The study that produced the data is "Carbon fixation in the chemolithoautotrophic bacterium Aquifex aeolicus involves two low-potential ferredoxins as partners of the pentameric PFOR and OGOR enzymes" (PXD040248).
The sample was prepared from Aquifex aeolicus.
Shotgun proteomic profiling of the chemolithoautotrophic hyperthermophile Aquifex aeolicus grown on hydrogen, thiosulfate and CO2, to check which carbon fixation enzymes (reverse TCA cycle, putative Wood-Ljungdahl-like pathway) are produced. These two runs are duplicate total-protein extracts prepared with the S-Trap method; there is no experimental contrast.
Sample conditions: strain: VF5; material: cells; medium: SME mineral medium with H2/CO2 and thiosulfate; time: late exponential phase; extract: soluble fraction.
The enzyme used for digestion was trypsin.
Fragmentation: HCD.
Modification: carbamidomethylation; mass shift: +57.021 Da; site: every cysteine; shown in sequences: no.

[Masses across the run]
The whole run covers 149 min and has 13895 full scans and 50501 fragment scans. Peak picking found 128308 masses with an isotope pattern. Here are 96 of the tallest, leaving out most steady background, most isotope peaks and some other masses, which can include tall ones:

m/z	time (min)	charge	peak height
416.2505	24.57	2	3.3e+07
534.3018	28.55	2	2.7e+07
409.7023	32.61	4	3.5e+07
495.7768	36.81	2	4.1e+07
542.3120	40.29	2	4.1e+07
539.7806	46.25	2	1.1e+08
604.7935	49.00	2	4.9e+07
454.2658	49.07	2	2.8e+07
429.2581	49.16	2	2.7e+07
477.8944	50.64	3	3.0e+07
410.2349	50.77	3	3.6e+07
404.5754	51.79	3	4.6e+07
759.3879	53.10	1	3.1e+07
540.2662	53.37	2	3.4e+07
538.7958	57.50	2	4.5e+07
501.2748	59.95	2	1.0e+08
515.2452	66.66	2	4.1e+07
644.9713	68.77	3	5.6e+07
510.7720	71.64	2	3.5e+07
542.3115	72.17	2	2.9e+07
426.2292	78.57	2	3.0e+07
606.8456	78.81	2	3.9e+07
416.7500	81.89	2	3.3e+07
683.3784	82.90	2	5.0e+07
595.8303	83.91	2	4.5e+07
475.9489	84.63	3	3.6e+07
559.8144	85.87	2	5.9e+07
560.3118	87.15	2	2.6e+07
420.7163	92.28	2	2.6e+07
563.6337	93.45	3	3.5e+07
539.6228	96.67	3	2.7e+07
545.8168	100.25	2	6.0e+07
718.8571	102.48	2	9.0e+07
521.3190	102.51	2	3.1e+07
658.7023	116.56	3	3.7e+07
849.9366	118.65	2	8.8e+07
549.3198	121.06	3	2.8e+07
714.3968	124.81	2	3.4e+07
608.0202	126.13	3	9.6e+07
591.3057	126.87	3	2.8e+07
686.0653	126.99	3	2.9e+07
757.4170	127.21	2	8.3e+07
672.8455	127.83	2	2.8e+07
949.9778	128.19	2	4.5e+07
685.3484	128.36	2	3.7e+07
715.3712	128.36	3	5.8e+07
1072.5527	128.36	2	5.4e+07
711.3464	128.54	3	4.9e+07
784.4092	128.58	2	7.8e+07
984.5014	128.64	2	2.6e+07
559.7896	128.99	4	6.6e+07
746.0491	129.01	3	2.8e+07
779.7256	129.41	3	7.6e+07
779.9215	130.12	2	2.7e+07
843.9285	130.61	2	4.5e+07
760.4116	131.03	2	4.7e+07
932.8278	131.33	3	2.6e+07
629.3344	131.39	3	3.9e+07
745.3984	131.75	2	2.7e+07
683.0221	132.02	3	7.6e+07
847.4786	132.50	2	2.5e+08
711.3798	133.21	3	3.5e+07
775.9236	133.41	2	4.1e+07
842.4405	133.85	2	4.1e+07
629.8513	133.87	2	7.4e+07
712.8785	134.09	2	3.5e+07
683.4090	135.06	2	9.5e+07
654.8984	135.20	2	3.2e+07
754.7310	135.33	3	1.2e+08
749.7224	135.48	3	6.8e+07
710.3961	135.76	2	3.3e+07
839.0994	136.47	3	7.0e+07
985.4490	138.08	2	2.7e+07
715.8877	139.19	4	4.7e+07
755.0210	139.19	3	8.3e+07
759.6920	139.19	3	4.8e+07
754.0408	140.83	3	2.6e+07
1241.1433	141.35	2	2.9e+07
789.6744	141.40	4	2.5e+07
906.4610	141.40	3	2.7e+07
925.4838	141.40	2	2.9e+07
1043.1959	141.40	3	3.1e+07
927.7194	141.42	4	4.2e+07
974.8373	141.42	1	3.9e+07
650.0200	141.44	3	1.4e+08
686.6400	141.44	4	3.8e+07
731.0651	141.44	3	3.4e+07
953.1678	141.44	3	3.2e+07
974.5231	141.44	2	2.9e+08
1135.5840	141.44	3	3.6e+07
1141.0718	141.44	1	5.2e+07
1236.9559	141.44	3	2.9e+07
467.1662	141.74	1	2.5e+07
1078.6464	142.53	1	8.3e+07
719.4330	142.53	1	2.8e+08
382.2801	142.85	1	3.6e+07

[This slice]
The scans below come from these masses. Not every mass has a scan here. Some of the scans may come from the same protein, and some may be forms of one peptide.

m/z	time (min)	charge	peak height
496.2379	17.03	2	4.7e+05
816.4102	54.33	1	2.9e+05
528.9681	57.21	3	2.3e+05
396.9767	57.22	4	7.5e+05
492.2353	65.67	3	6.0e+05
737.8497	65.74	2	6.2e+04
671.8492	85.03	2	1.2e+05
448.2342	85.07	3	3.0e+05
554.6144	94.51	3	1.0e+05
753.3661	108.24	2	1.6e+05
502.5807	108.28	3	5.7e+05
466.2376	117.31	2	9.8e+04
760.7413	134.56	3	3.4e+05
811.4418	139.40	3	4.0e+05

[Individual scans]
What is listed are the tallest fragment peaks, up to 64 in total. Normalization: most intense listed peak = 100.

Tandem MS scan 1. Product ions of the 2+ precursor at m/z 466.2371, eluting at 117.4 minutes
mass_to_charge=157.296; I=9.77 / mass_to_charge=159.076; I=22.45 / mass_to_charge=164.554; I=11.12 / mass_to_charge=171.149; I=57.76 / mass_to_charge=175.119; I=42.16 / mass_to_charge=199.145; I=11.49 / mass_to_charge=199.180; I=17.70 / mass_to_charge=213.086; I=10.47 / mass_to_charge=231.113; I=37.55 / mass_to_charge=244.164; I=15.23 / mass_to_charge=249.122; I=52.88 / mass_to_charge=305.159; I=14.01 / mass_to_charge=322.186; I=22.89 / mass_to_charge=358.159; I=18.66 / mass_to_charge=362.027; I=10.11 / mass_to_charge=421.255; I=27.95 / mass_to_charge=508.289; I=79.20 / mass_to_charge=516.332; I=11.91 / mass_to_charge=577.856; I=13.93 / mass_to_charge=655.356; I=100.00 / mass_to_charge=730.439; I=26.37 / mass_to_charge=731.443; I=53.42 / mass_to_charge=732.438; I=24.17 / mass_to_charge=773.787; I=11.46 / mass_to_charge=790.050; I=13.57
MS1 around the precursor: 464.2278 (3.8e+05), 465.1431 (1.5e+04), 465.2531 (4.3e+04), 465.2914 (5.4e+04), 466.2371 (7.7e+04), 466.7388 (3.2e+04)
Assignment: EFFSVFR
Est. probability: 99%
Next best: none close
Source protein: PLD phosphodiesterase domain-containing protein (aq_1852, O67704)
Peaks accounted for:
- y1+ +R, 175.119
- y2+ +F, 322.186
- y3+ +V, 421.255
- y4+ +S, 508.289
- y5+ +F, 655.356
- y2-NH3+, 305.159
- a2+, 249.122

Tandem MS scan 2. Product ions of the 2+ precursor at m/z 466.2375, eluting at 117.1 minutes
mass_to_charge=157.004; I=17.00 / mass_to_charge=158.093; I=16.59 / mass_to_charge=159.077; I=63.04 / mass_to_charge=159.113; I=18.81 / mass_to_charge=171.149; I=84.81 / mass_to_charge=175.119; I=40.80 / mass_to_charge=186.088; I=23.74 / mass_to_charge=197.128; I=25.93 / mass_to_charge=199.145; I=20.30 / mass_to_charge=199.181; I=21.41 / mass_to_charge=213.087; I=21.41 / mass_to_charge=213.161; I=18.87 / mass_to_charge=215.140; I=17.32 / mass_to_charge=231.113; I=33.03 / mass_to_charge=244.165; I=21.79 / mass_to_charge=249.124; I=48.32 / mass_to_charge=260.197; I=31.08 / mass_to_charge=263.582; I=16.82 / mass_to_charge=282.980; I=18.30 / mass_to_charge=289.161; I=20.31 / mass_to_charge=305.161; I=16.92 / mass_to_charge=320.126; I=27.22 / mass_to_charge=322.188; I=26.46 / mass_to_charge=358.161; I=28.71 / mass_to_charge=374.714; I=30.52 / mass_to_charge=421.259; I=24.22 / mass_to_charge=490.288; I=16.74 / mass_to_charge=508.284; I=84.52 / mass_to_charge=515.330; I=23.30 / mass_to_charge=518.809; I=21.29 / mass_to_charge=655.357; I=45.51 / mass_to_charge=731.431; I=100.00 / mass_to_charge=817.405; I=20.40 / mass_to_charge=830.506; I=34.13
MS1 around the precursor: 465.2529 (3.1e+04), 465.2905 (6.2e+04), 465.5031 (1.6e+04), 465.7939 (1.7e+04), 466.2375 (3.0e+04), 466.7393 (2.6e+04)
Same precursor as scan 1 and at about the same time. The peaks in common include that scan's y1+, y2+, y3+, y4+ and y5+.
Assignment: EFFSVFR
Est. probability: 99%
Next best: none close
Source protein: PLD phosphodiesterase domain-containing protein (aq_1852, O67704)
Peaks accounted for:
- y1+ +R, 175.119
- y2+ +F, 322.188
- y3+ +V, 421.259
- y4+ +S, 508.284
- y5+ +F, 655.357
- y1-NH3+, 158.093
- y2-NH3+, 305.161
- a2+, 249.124

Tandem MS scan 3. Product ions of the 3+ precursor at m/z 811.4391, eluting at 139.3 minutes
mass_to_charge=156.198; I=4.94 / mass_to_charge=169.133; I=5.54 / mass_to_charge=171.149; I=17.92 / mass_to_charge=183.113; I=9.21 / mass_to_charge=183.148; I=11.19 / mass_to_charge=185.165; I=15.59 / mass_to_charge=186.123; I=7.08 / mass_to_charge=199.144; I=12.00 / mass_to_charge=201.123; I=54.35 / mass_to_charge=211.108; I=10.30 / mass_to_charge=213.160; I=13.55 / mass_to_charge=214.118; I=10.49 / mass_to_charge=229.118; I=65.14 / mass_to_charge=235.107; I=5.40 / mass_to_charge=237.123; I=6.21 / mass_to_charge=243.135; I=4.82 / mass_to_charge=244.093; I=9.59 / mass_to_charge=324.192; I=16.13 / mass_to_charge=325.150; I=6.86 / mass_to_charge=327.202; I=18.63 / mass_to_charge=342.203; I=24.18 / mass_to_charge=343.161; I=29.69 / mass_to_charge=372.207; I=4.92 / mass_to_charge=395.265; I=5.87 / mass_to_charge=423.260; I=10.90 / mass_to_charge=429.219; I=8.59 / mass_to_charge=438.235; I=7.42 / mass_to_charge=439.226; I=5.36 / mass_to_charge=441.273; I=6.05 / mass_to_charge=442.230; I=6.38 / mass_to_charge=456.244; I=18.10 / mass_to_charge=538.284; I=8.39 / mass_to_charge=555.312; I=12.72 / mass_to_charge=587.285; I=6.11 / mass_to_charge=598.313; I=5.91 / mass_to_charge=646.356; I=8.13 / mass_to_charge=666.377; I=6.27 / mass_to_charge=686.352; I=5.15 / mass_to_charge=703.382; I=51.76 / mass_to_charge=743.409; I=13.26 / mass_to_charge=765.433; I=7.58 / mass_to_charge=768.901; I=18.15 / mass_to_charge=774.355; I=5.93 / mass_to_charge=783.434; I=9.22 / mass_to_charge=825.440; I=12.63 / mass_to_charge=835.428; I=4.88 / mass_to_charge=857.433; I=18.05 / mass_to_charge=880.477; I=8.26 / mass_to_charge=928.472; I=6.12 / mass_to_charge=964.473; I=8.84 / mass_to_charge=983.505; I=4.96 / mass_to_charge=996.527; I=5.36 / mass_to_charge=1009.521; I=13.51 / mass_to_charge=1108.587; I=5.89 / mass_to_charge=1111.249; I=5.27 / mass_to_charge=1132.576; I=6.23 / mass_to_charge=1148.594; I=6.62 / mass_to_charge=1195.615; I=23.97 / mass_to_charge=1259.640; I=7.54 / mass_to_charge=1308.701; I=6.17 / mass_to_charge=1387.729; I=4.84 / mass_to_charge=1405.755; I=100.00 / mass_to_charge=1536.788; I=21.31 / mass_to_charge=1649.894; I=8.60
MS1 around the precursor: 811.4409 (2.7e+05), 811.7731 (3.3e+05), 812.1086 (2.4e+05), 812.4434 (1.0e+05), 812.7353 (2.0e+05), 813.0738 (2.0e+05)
Assignment: EVIVENVLMPISVEDVKDYLK
Est. probability: 99%
Next best: none close
Source protein: PLD phosphodiesterase domain-containing protein (aq_1852, O67704)
Peaks accounted for:
- y3+ +YLK, 423.260
- y4+ +D, 538.284
- y5+ +K, 666.377
- y7+ +DV, 880.477
- y8+ +E, 1009.521
- y9+ +V, 1108.587
- y10+ +S, 1195.615
- y10++, 598.313
- y11+ +I, 1308.701
- y12+ +P, 1405.755
- y12++, 703.382
- y13+ +M, 1536.788
- y13++, 768.901
- y14+ +L, 1649.894
- y14++, 825.440
- y17++ +ENV, 996.527
- b2+ +EV, 229.118
- b3+ +I, 342.203
- b4+ +V, 441.273
- b7+ +ENV, 783.434
- y12-H2O+, 1387.729
- b2-H2O+, 211.108
- b3-H2O+, 324.192
- a2+, 201.123
- VI-CO internal, 185.165
- NV-CO internal, 186.123
- VI internal, 213.160
- NV internal, 214.118
- EN internal, 244.093
- VEN-H2O internal, 325.150
- NVL internal, 327.202
- VEN internal, 343.161
- MPIS internal, 429.219
- VENV internal, 442.230
- IVEN internal, 456.244

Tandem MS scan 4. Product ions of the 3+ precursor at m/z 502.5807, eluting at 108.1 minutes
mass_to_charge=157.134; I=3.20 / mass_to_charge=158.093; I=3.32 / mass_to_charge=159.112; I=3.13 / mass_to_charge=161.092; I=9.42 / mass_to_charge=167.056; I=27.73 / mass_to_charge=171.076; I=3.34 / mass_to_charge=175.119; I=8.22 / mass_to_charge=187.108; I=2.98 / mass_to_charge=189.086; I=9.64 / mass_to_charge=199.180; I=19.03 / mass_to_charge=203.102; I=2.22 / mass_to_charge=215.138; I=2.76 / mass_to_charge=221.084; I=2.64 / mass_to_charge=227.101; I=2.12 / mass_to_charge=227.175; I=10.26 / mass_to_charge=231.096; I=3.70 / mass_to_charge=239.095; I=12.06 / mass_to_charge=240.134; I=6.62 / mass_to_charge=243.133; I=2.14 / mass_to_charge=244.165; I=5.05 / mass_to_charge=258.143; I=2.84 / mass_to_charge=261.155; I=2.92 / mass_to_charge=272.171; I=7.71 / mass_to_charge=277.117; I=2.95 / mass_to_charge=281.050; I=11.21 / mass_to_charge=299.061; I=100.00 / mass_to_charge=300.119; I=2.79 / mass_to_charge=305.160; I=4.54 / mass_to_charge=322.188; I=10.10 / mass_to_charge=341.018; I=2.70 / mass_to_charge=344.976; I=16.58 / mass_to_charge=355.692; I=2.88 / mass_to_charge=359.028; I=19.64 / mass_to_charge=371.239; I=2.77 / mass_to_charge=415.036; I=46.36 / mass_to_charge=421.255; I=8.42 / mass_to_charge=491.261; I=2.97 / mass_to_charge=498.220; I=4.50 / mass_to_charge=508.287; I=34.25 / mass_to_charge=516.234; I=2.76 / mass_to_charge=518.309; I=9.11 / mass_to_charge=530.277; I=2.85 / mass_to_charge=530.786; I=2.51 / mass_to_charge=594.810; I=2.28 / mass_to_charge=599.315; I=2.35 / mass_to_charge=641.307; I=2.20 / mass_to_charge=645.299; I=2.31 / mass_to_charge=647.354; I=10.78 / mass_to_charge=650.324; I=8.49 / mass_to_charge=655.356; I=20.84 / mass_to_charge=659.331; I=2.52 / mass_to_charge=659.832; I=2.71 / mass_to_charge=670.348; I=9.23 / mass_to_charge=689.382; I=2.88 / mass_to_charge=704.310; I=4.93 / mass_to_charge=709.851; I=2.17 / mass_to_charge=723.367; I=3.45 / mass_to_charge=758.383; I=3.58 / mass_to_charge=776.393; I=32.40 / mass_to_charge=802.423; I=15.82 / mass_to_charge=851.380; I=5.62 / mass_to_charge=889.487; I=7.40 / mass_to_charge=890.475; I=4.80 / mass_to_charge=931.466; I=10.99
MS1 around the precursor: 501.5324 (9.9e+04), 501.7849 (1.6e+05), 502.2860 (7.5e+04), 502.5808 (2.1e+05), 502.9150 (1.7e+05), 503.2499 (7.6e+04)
Against scan 2, the neutral mass is about 574.26 Da heavier. Recurring here: scan 2's y1+, y2+, y3+, y4+ and y5+.
Assignment: STEEKEFFSVFR
Est. probability: 99%
Next best: none close
Source protein: PLD phosphodiesterase domain-containing protein (aq_1852, O67704)
Peaks accounted for:
- y1+ +R, 175.119
- y2+ +F, 322.188
- y3+ +V, 421.255
- y4+ +S, 508.287
- y5+ +F, 655.356
- y6+ +F, 802.423
- y7+ +E, 931.466
- y9++ +EK, 594.810
- y10++ +E, 659.331
- y11++ +T, 709.851
- b2+ +ST, 189.086
- b6+, 704.310
- b7+ +F, 851.380
- y1-NH3+, 158.093
- y2-NH3+, 305.160
- y4-NH3+, 491.261
- y10-H2O++, 650.324
- b2-H2O+, 171.076
- b3-H2O+, 300.119
- a2+, 161.092
- EEKE internal, 516.234
- y10++ iso1, 659.832

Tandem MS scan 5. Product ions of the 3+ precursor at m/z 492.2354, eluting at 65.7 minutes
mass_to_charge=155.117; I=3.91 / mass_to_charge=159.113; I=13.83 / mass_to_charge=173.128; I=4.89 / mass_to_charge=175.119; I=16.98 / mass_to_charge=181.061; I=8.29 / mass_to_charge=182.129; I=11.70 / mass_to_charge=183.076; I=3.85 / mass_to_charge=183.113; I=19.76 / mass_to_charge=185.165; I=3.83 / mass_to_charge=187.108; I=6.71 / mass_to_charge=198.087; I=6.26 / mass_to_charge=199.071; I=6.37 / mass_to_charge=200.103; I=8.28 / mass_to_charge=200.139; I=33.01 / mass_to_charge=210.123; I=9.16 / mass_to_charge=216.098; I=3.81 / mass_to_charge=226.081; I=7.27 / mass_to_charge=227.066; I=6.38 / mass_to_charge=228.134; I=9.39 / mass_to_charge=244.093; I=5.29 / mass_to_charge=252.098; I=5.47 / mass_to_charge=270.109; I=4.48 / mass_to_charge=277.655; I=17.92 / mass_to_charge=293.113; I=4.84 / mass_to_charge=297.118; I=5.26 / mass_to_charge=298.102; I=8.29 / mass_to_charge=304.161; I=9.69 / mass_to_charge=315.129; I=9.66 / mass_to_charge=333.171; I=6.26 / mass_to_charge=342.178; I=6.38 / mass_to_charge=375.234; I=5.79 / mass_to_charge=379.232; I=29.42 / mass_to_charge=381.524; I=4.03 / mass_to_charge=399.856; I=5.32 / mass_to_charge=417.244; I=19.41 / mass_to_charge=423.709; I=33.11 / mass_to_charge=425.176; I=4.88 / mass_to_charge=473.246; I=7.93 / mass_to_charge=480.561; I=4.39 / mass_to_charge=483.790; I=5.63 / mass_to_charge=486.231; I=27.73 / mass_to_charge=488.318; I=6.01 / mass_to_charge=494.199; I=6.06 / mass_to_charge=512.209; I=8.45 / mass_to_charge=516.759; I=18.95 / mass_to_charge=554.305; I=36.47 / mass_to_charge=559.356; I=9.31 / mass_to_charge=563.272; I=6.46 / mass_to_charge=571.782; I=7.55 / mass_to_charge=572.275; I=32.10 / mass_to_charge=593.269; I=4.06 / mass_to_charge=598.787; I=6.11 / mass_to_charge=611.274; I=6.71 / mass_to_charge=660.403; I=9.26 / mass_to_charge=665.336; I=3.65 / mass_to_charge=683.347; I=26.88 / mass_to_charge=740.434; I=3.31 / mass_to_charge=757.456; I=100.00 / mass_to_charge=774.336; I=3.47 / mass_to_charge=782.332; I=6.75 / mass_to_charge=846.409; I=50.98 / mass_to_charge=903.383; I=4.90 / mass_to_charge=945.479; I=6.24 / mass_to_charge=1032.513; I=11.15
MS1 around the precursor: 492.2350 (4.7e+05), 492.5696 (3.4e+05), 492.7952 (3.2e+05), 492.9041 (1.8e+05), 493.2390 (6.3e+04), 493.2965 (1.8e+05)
Assignment: QDAQSVYEHLER
Est. probability: 99%
Next best: none close
Source protein: PLD phosphodiesterase domain-containing protein (aq_1852, O67704)
Peaks accounted for:
- y1+ +R, 175.119
- y2+ +E, 304.161
- y3+ +L, 417.244
- y4+ +H, 554.305
- y4++, 277.655
- y5+ +E, 683.347
- y5++, 342.178
- y6+ +Y, 846.409
- y6++, 423.709
- y7+ +V, 945.479
- y7++, 473.246
- y8+ +S, 1032.513
- y8++, 516.759
- b2+ +QD, 244.093
- b3+ +A, 315.129
- y5-H2O+, 665.336
- y5-H2O++, 333.171
- y9-H2O++, 571.782
- y9-NH3++, 572.275
- b2-H2O+, 226.081
- b2-NH3+, 227.066
- b3-H2O+, 297.118
- b3-NH3+, 298.102
- b4-H2O+, 425.176
- b5-H2O+, 512.209
- b6-H2O+, 611.274
- b7-H2O+, 774.336
- b8-H2O+, 903.383
- a2+, 216.098
- parent-H2O+++, 486.231
- SV-CO internal, 159.113
- SV internal, 187.108
- AQ internal, 200.103
- YE internal, 293.113
Looks chimeric with: QVPTAILSR [z=2] - b2+ 228.134, y3+ 375.234, y4+ 488.318, y5+ 559.356, y6+ 660.403, y7+ 757.456

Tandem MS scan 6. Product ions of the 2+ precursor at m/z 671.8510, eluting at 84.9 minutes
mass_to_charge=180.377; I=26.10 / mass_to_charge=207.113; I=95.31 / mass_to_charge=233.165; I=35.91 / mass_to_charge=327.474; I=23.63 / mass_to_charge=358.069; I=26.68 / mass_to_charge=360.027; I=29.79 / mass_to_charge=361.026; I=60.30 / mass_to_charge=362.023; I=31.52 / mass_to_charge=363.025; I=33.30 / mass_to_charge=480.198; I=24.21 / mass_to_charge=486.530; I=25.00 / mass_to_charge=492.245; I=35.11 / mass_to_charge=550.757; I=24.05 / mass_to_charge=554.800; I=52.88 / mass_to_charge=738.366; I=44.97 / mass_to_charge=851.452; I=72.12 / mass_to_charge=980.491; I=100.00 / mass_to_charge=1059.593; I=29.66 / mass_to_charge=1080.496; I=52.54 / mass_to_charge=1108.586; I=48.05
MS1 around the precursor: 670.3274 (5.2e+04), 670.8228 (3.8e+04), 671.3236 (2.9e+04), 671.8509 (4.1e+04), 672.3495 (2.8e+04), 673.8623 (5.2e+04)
Assignment: SFKEIYEEAVK
Est. probability: 90%
Next best: none close
Source protein: PLD phosphodiesterase domain-containing protein (aq_1852, O67704)
Peaks accounted for:
- y6+, 738.366
- y7+ +I, 851.452
- y8+ +E, 980.491
- y9+ +K, 1108.586
- y9++, 554.800
- b4+, 492.245
- b9-NH3+, 1080.496
- a2+, 207.113

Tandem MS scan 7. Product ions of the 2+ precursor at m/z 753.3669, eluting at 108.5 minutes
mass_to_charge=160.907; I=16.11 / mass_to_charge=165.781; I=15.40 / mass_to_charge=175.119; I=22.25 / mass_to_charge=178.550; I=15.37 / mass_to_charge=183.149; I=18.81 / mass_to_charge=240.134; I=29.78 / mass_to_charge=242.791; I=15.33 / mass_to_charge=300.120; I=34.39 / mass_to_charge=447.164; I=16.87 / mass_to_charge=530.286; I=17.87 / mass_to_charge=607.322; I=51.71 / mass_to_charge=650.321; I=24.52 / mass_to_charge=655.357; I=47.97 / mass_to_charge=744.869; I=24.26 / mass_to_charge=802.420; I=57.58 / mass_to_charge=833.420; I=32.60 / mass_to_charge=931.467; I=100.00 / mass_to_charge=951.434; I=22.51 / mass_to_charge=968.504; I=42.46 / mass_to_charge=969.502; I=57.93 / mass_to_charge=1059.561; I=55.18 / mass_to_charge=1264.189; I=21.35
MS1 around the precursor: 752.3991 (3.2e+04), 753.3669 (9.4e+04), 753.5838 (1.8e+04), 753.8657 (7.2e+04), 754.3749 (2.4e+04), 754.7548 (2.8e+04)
Same neutral mass as scan 4, at another charge and at about the same time. Shared peaks include scan 4's y1+, y5+, y6+ and y7+.
Assignment: STEEKEFFSVFR
Est. probability: 90%
Next best: none close
Source protein: PLD phosphodiesterase domain-containing protein (aq_1852, O67704)
Peaks accounted for:
- y1+ +R, 175.119
- y5+, 655.357
- y6+ +F, 802.420
- y7+ +E, 931.467
- y8+ +K, 1059.561
- y8++, 530.286
- b4+, 447.164
- y10-H2O++, 650.321
- b3-H2O+, 300.120

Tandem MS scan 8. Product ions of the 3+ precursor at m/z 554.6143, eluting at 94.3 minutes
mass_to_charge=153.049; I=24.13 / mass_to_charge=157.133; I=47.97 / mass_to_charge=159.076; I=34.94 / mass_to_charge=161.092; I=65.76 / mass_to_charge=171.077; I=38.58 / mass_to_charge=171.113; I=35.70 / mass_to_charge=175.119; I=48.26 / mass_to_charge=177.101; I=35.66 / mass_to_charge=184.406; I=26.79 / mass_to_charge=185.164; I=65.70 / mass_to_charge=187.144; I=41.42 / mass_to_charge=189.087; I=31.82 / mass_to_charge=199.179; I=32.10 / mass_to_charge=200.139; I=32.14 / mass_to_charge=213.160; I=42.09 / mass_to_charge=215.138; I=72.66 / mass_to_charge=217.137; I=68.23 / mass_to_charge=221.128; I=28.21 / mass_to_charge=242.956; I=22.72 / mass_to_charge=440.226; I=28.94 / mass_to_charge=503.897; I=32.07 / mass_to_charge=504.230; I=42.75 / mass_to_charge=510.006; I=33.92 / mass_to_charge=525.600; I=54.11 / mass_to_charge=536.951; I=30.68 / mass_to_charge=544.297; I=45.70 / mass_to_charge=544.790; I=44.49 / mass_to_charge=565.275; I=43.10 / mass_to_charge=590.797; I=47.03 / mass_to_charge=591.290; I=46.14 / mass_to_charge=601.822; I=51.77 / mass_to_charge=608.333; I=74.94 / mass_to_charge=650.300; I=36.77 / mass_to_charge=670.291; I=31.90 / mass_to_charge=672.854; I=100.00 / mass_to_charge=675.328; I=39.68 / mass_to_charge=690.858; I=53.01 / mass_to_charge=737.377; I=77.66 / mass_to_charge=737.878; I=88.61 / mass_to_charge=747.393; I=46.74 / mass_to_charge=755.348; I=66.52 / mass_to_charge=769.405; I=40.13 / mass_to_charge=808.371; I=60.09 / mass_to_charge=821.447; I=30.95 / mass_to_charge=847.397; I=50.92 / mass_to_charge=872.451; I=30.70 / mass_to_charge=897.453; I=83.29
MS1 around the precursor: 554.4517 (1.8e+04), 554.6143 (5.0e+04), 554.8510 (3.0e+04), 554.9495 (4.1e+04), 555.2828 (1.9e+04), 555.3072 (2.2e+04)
Compared with scan 4, this peptide measures about 156.10 Da heavier. Recurring here: that scan's b2+ and y1+. Shifted by that mass, divided by the ion's charge: scan 4's y9++ to 672.854 (y10++ here), y10++ to 737.377 (y11++ here).
Assignment: STEEKEFFSVFRR
Est. probability: 90%
Next best: none close
Source protein: PLD phosphodiesterase domain-containing protein (aq_1852, O67704)
Peaks accounted for:
- y1+ +R, 175.119
- y9++, 608.333
- y10++ +E, 672.854
- y11++ +E, 737.377
- y12+++ +T, 525.600
- b2+ +ST, 189.087
- b2-H2O+, 171.077
- a2+, 161.092
- y11++ iso1, 737.878

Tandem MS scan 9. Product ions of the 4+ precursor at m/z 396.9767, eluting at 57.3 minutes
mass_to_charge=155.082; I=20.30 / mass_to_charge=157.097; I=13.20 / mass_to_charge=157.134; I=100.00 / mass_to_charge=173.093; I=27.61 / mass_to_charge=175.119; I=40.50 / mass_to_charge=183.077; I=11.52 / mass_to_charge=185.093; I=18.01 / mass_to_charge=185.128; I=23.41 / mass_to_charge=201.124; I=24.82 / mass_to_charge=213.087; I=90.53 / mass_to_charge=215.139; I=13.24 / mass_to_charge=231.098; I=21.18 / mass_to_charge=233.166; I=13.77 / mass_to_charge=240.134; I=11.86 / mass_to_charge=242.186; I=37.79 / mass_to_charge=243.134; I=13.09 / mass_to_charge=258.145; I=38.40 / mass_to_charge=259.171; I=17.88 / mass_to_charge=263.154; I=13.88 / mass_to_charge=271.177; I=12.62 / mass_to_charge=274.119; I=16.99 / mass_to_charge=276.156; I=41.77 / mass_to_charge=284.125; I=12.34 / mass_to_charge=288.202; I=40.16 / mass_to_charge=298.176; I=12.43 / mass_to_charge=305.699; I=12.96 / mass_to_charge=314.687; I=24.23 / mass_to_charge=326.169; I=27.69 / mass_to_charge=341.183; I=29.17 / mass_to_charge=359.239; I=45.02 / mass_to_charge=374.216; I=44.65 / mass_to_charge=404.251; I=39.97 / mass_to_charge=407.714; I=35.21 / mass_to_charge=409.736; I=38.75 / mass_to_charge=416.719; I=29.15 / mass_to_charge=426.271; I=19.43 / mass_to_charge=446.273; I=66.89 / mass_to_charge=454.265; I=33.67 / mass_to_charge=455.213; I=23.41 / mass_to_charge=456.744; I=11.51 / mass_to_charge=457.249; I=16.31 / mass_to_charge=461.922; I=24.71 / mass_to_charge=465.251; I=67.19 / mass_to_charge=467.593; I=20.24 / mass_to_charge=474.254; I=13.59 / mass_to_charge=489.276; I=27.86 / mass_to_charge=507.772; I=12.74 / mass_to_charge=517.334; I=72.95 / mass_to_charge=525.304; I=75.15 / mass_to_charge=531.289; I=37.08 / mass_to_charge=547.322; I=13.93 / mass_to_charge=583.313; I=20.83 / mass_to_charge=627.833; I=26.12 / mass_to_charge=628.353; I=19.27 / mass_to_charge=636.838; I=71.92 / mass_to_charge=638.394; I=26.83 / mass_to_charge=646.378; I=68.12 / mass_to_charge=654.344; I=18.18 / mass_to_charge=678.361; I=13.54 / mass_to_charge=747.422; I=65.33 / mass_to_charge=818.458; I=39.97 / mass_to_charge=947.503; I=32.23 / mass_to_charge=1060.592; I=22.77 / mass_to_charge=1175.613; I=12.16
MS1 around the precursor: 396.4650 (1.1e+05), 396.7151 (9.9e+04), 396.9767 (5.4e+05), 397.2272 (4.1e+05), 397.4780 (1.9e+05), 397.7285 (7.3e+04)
Assignment: ALKPDIEATELKEK
Est. probability: 99%
Next best: none close
Source protein: PLD phosphodiesterase domain-containing protein (aq_1852, O67704)
Peaks accounted for:
- y2+ +EK, 276.156
- y3+ +K, 404.251
- y4+ +L, 517.334
- y4++, 259.171
- y5+ +E, 646.378
- y6+ +T, 747.422
- y6++, 374.216
- y7+ +A, 818.458
- y7++, 409.736
- y8+ +E, 947.503
- y8++, 474.254
- y9+ +I, 1060.592
- y10+ +D, 1175.613
- y11++ +P, 636.838
- y12+++ +K, 467.593
- b2+ +AL, 185.128
- b5+ +KPD, 525.304
- b5++, 263.154
- b6+ +I, 638.394
- y2-H2O+, 258.145
- y5-H2O++, 314.687
- y8-H2O++, 465.251
- y11-H2O++, 627.833
- a2+, 157.134
- AT-H2O internal, 155.082
- AT internal, 173.093
- PD-CO internal, 185.093
- PD internal, 213.087
- IE-CO internal, 215.139
- TE internal, 231.098
- LK internal, 242.186
- IE internal, 243.134
- PDI internal, 326.169
- KPD internal, 341.183
- LKPD internal, 454.265
- PDIE internal, 455.213

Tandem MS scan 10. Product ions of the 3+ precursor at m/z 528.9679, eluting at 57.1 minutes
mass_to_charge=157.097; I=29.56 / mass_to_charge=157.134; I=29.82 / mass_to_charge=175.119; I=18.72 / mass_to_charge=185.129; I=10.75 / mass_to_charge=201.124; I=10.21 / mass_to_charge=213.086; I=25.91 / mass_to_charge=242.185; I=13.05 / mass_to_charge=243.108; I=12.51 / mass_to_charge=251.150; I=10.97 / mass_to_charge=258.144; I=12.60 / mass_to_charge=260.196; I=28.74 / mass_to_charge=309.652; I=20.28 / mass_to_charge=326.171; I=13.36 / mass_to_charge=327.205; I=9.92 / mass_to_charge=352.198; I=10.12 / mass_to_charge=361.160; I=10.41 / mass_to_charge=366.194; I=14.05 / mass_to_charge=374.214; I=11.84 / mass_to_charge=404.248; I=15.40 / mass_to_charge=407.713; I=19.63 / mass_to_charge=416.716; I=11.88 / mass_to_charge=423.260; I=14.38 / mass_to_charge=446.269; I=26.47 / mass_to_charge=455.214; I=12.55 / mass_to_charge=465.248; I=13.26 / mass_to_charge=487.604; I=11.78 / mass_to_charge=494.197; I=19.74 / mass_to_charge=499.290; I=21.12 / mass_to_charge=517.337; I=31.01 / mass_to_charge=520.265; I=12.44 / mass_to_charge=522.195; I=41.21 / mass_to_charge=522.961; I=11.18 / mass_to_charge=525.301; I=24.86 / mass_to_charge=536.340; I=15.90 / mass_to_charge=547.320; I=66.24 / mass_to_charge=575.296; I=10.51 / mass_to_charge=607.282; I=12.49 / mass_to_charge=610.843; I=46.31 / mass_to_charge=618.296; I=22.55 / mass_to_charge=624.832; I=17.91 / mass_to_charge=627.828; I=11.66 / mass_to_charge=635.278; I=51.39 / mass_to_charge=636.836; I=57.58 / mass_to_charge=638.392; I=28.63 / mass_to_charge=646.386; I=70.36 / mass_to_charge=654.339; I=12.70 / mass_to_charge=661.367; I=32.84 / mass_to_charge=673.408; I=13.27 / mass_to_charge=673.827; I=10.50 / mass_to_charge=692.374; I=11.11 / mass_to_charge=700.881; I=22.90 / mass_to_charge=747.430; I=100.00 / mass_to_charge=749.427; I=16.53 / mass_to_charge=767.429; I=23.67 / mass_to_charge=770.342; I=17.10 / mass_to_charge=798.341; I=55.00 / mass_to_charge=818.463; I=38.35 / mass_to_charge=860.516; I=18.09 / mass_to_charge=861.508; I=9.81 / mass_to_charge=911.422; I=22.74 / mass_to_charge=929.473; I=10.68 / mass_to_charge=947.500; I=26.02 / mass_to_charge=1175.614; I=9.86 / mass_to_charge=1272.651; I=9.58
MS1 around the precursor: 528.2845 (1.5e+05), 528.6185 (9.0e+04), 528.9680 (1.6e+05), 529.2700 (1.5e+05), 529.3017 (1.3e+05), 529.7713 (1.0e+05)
Same neutral mass as scan 9, at another charge and at about the same time. Shared peaks include that scan's y4+, y5+, y6+, y6++, y7+, y8+, y10+ and y11++.
Assignment: ALKPDIEATELKEK
Est. probability: 99%
Next best: none close
Source protein: PLD phosphodiesterase domain-containing protein (aq_1852, O67704)
Peaks accounted for:
- y3+ +KEK, 404.248
- y4+ +L, 517.337
- y5+ +E, 646.386
- y6+ +T, 747.430
- y6++, 374.214
- y7+ +A, 818.463
- y8+ +E, 947.500
- y10+ +DI, 1175.614
- y11+ +P, 1272.651
- y11++, 636.836
- y12++ +K, 700.881
- b2+ +AL, 185.129
- b5+ +KPD, 525.301
- b6+ +I, 638.392
- b7+ +E, 767.429
- y2-H2O+, 258.144
- y8-H2O++, 465.248
- y11-H2O++, 627.828
- y12-NH3++, 692.374
- b7-H2O+, 749.427
- a2+, 157.134
- parent-H2O+++, 522.961
- PD internal, 213.086
- LK internal, 242.185
- PDI internal, 326.171
- PDIE internal, 455.214

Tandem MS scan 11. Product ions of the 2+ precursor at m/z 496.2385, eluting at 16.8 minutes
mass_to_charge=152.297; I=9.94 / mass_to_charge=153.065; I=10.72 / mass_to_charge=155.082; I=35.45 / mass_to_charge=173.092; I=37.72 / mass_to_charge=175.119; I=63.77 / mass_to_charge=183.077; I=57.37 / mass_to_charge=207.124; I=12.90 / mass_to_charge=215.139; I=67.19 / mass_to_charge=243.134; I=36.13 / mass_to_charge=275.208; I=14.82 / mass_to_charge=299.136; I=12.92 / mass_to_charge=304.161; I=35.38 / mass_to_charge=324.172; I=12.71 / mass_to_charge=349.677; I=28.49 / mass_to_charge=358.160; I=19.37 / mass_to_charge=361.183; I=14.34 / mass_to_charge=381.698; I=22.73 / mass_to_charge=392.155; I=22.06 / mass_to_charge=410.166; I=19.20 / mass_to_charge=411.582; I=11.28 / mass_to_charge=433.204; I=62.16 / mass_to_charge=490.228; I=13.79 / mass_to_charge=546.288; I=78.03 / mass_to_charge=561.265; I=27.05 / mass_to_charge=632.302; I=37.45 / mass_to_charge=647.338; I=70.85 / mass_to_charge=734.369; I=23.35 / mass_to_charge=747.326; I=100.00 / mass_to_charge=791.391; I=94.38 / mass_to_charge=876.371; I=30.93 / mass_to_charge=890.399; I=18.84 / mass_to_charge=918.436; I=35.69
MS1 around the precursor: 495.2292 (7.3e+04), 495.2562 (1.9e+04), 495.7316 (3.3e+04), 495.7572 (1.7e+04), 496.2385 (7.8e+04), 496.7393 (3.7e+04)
Assignment: EAGSTLEER
Est. probability: 99%
Next best: none close
Source protein: PLD phosphodiesterase domain-containing protein (aq_1852, O67704)
Peaks accounted for:
- y1+ +R, 175.119
- y2+ +E, 304.161
- y3+ +E, 433.204
- y4+ +L, 546.288
- y5+ +T, 647.338
- y5++, 324.172
- y6+ +S, 734.369
- y7+ +G, 791.391
- b2-H2O+, 183.077
- a2+, 173.092
- TL internal, 215.139
Looks chimeric with: IEDAAEADR [z=2] - b2+ 243.134, b3+ 358.160, y3+ 361.183, y4+ 490.228, y5+ 561.265, y6+ 632.302, y7+ 747.326, y8+ 876.371

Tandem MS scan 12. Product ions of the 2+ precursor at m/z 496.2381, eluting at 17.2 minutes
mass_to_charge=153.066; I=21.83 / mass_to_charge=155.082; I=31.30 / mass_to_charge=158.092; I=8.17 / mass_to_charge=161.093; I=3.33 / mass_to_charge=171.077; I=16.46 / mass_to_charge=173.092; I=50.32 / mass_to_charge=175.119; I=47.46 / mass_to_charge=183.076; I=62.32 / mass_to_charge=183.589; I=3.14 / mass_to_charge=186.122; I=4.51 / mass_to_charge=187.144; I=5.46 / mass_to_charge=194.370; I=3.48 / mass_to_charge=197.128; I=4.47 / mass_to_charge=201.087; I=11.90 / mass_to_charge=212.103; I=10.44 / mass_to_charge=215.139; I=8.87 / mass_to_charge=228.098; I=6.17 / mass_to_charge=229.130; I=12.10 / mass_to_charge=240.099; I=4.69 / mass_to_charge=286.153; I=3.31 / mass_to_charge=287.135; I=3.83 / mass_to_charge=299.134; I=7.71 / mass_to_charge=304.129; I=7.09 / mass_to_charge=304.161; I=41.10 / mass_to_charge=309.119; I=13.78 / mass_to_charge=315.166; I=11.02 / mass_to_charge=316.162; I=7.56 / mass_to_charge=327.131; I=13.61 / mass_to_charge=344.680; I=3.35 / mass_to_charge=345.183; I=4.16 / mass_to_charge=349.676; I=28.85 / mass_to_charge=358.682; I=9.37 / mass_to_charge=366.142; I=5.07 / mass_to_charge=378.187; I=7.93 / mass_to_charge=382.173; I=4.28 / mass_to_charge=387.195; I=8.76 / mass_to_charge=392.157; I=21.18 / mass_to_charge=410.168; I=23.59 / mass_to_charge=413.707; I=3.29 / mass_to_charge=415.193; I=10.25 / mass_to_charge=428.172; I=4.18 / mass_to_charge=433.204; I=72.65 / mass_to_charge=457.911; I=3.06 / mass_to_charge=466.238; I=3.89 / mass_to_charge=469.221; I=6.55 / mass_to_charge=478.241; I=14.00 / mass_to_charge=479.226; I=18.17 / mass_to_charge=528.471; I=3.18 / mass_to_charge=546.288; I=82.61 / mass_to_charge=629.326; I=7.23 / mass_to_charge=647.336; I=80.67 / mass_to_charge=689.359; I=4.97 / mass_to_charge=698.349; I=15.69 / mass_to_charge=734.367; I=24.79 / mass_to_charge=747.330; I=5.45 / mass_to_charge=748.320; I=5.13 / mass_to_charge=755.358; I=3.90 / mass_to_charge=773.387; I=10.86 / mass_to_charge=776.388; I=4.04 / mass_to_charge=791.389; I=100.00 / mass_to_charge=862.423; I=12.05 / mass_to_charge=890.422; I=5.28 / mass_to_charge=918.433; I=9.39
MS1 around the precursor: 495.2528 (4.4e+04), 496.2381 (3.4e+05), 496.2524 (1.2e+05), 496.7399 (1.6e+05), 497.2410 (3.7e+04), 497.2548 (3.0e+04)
Same precursor as scan 11 and at about the same time. The peaks in common include scan 11's y1+, y2+, y3+, y4+, y5+, y6+ and y7+.
Assignment: EAGSTLEER
Est. probability: 99%
Next best: none close
Source protein: PLD phosphodiesterase domain-containing protein (aq_1852, O67704)
Peaks accounted for:
- y1+ +R, 175.119
- y2+ +E, 304.161
- y3+ +E, 433.204
- y4+ +L, 546.288
- y5+ +T, 647.336
- y6+ +S, 734.367
- y7+ +G, 791.389
- y8+ +A, 862.423
- b2+ +EA, 201.087
- y1-NH3+, 158.092
- y2-H2O+, 286.153
- y2-NH3+, 287.135
- y3-H2O+, 415.193
- y5-H2O+, 629.326
- y5-H2O++, 315.166
- y6-H2O++, 358.682
- y7-H2O++, 387.195
- b2-H2O+, 183.076
- b3-H2O+, 240.099
- b4-H2O+, 327.131
- a2+, 173.092
- TL-CO internal, 187.144
- TL-H2O internal, 197.128
- TL internal, 215.139

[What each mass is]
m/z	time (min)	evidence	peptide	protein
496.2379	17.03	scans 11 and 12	EAGSTLEER	PLD phosphodiesterase domain-containing protein (O67704)
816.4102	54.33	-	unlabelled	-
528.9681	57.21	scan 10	ALKPDIEATELKEK	PLD phosphodiesterase domain-containing protein (O67704)
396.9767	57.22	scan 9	ALKPDIEATELKEK	PLD phosphodiesterase domain-containing protein (O67704)
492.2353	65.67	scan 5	QDAQSVYEHLER	PLD phosphodiesterase domain-containing protein (O67704)
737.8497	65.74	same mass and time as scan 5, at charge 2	QDAQSVYEHLER	PLD phosphodiesterase domain-containing protein (O67704)
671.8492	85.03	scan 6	SFKEIYEEAVK	PLD phosphodiesterase domain-containing protein (O67704)
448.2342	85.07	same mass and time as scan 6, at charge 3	SFKEIYEEAVK	PLD phosphodiesterase domain-containing protein (O67704)
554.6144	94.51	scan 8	STEEKEFFSVFRR	PLD phosphodiesterase domain-containing protein (O67704)
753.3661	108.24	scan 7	STEEKEFFSVFR	PLD phosphodiesterase domain-containing protein (O67704)
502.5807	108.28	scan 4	STEEKEFFSVFR	PLD phosphodiesterase domain-containing protein (O67704)
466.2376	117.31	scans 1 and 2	EFFSVFR	PLD phosphodiesterase domain-containing protein (O67704)
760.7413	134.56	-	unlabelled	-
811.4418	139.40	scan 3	EVIVENVLMPISVEDVKDYLK	PLD phosphodiesterase domain-containing protein (O67704)

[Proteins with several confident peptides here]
- Scans 1, 2, 3, 4, 5, 6, 7, 8, 9, 10, 11 and 12: 8 peptides of PLD phosphodiesterase domain-containing protein (aq_1852, O67704). These scans cover residues 351-418 and 427-438 of its 625 residues.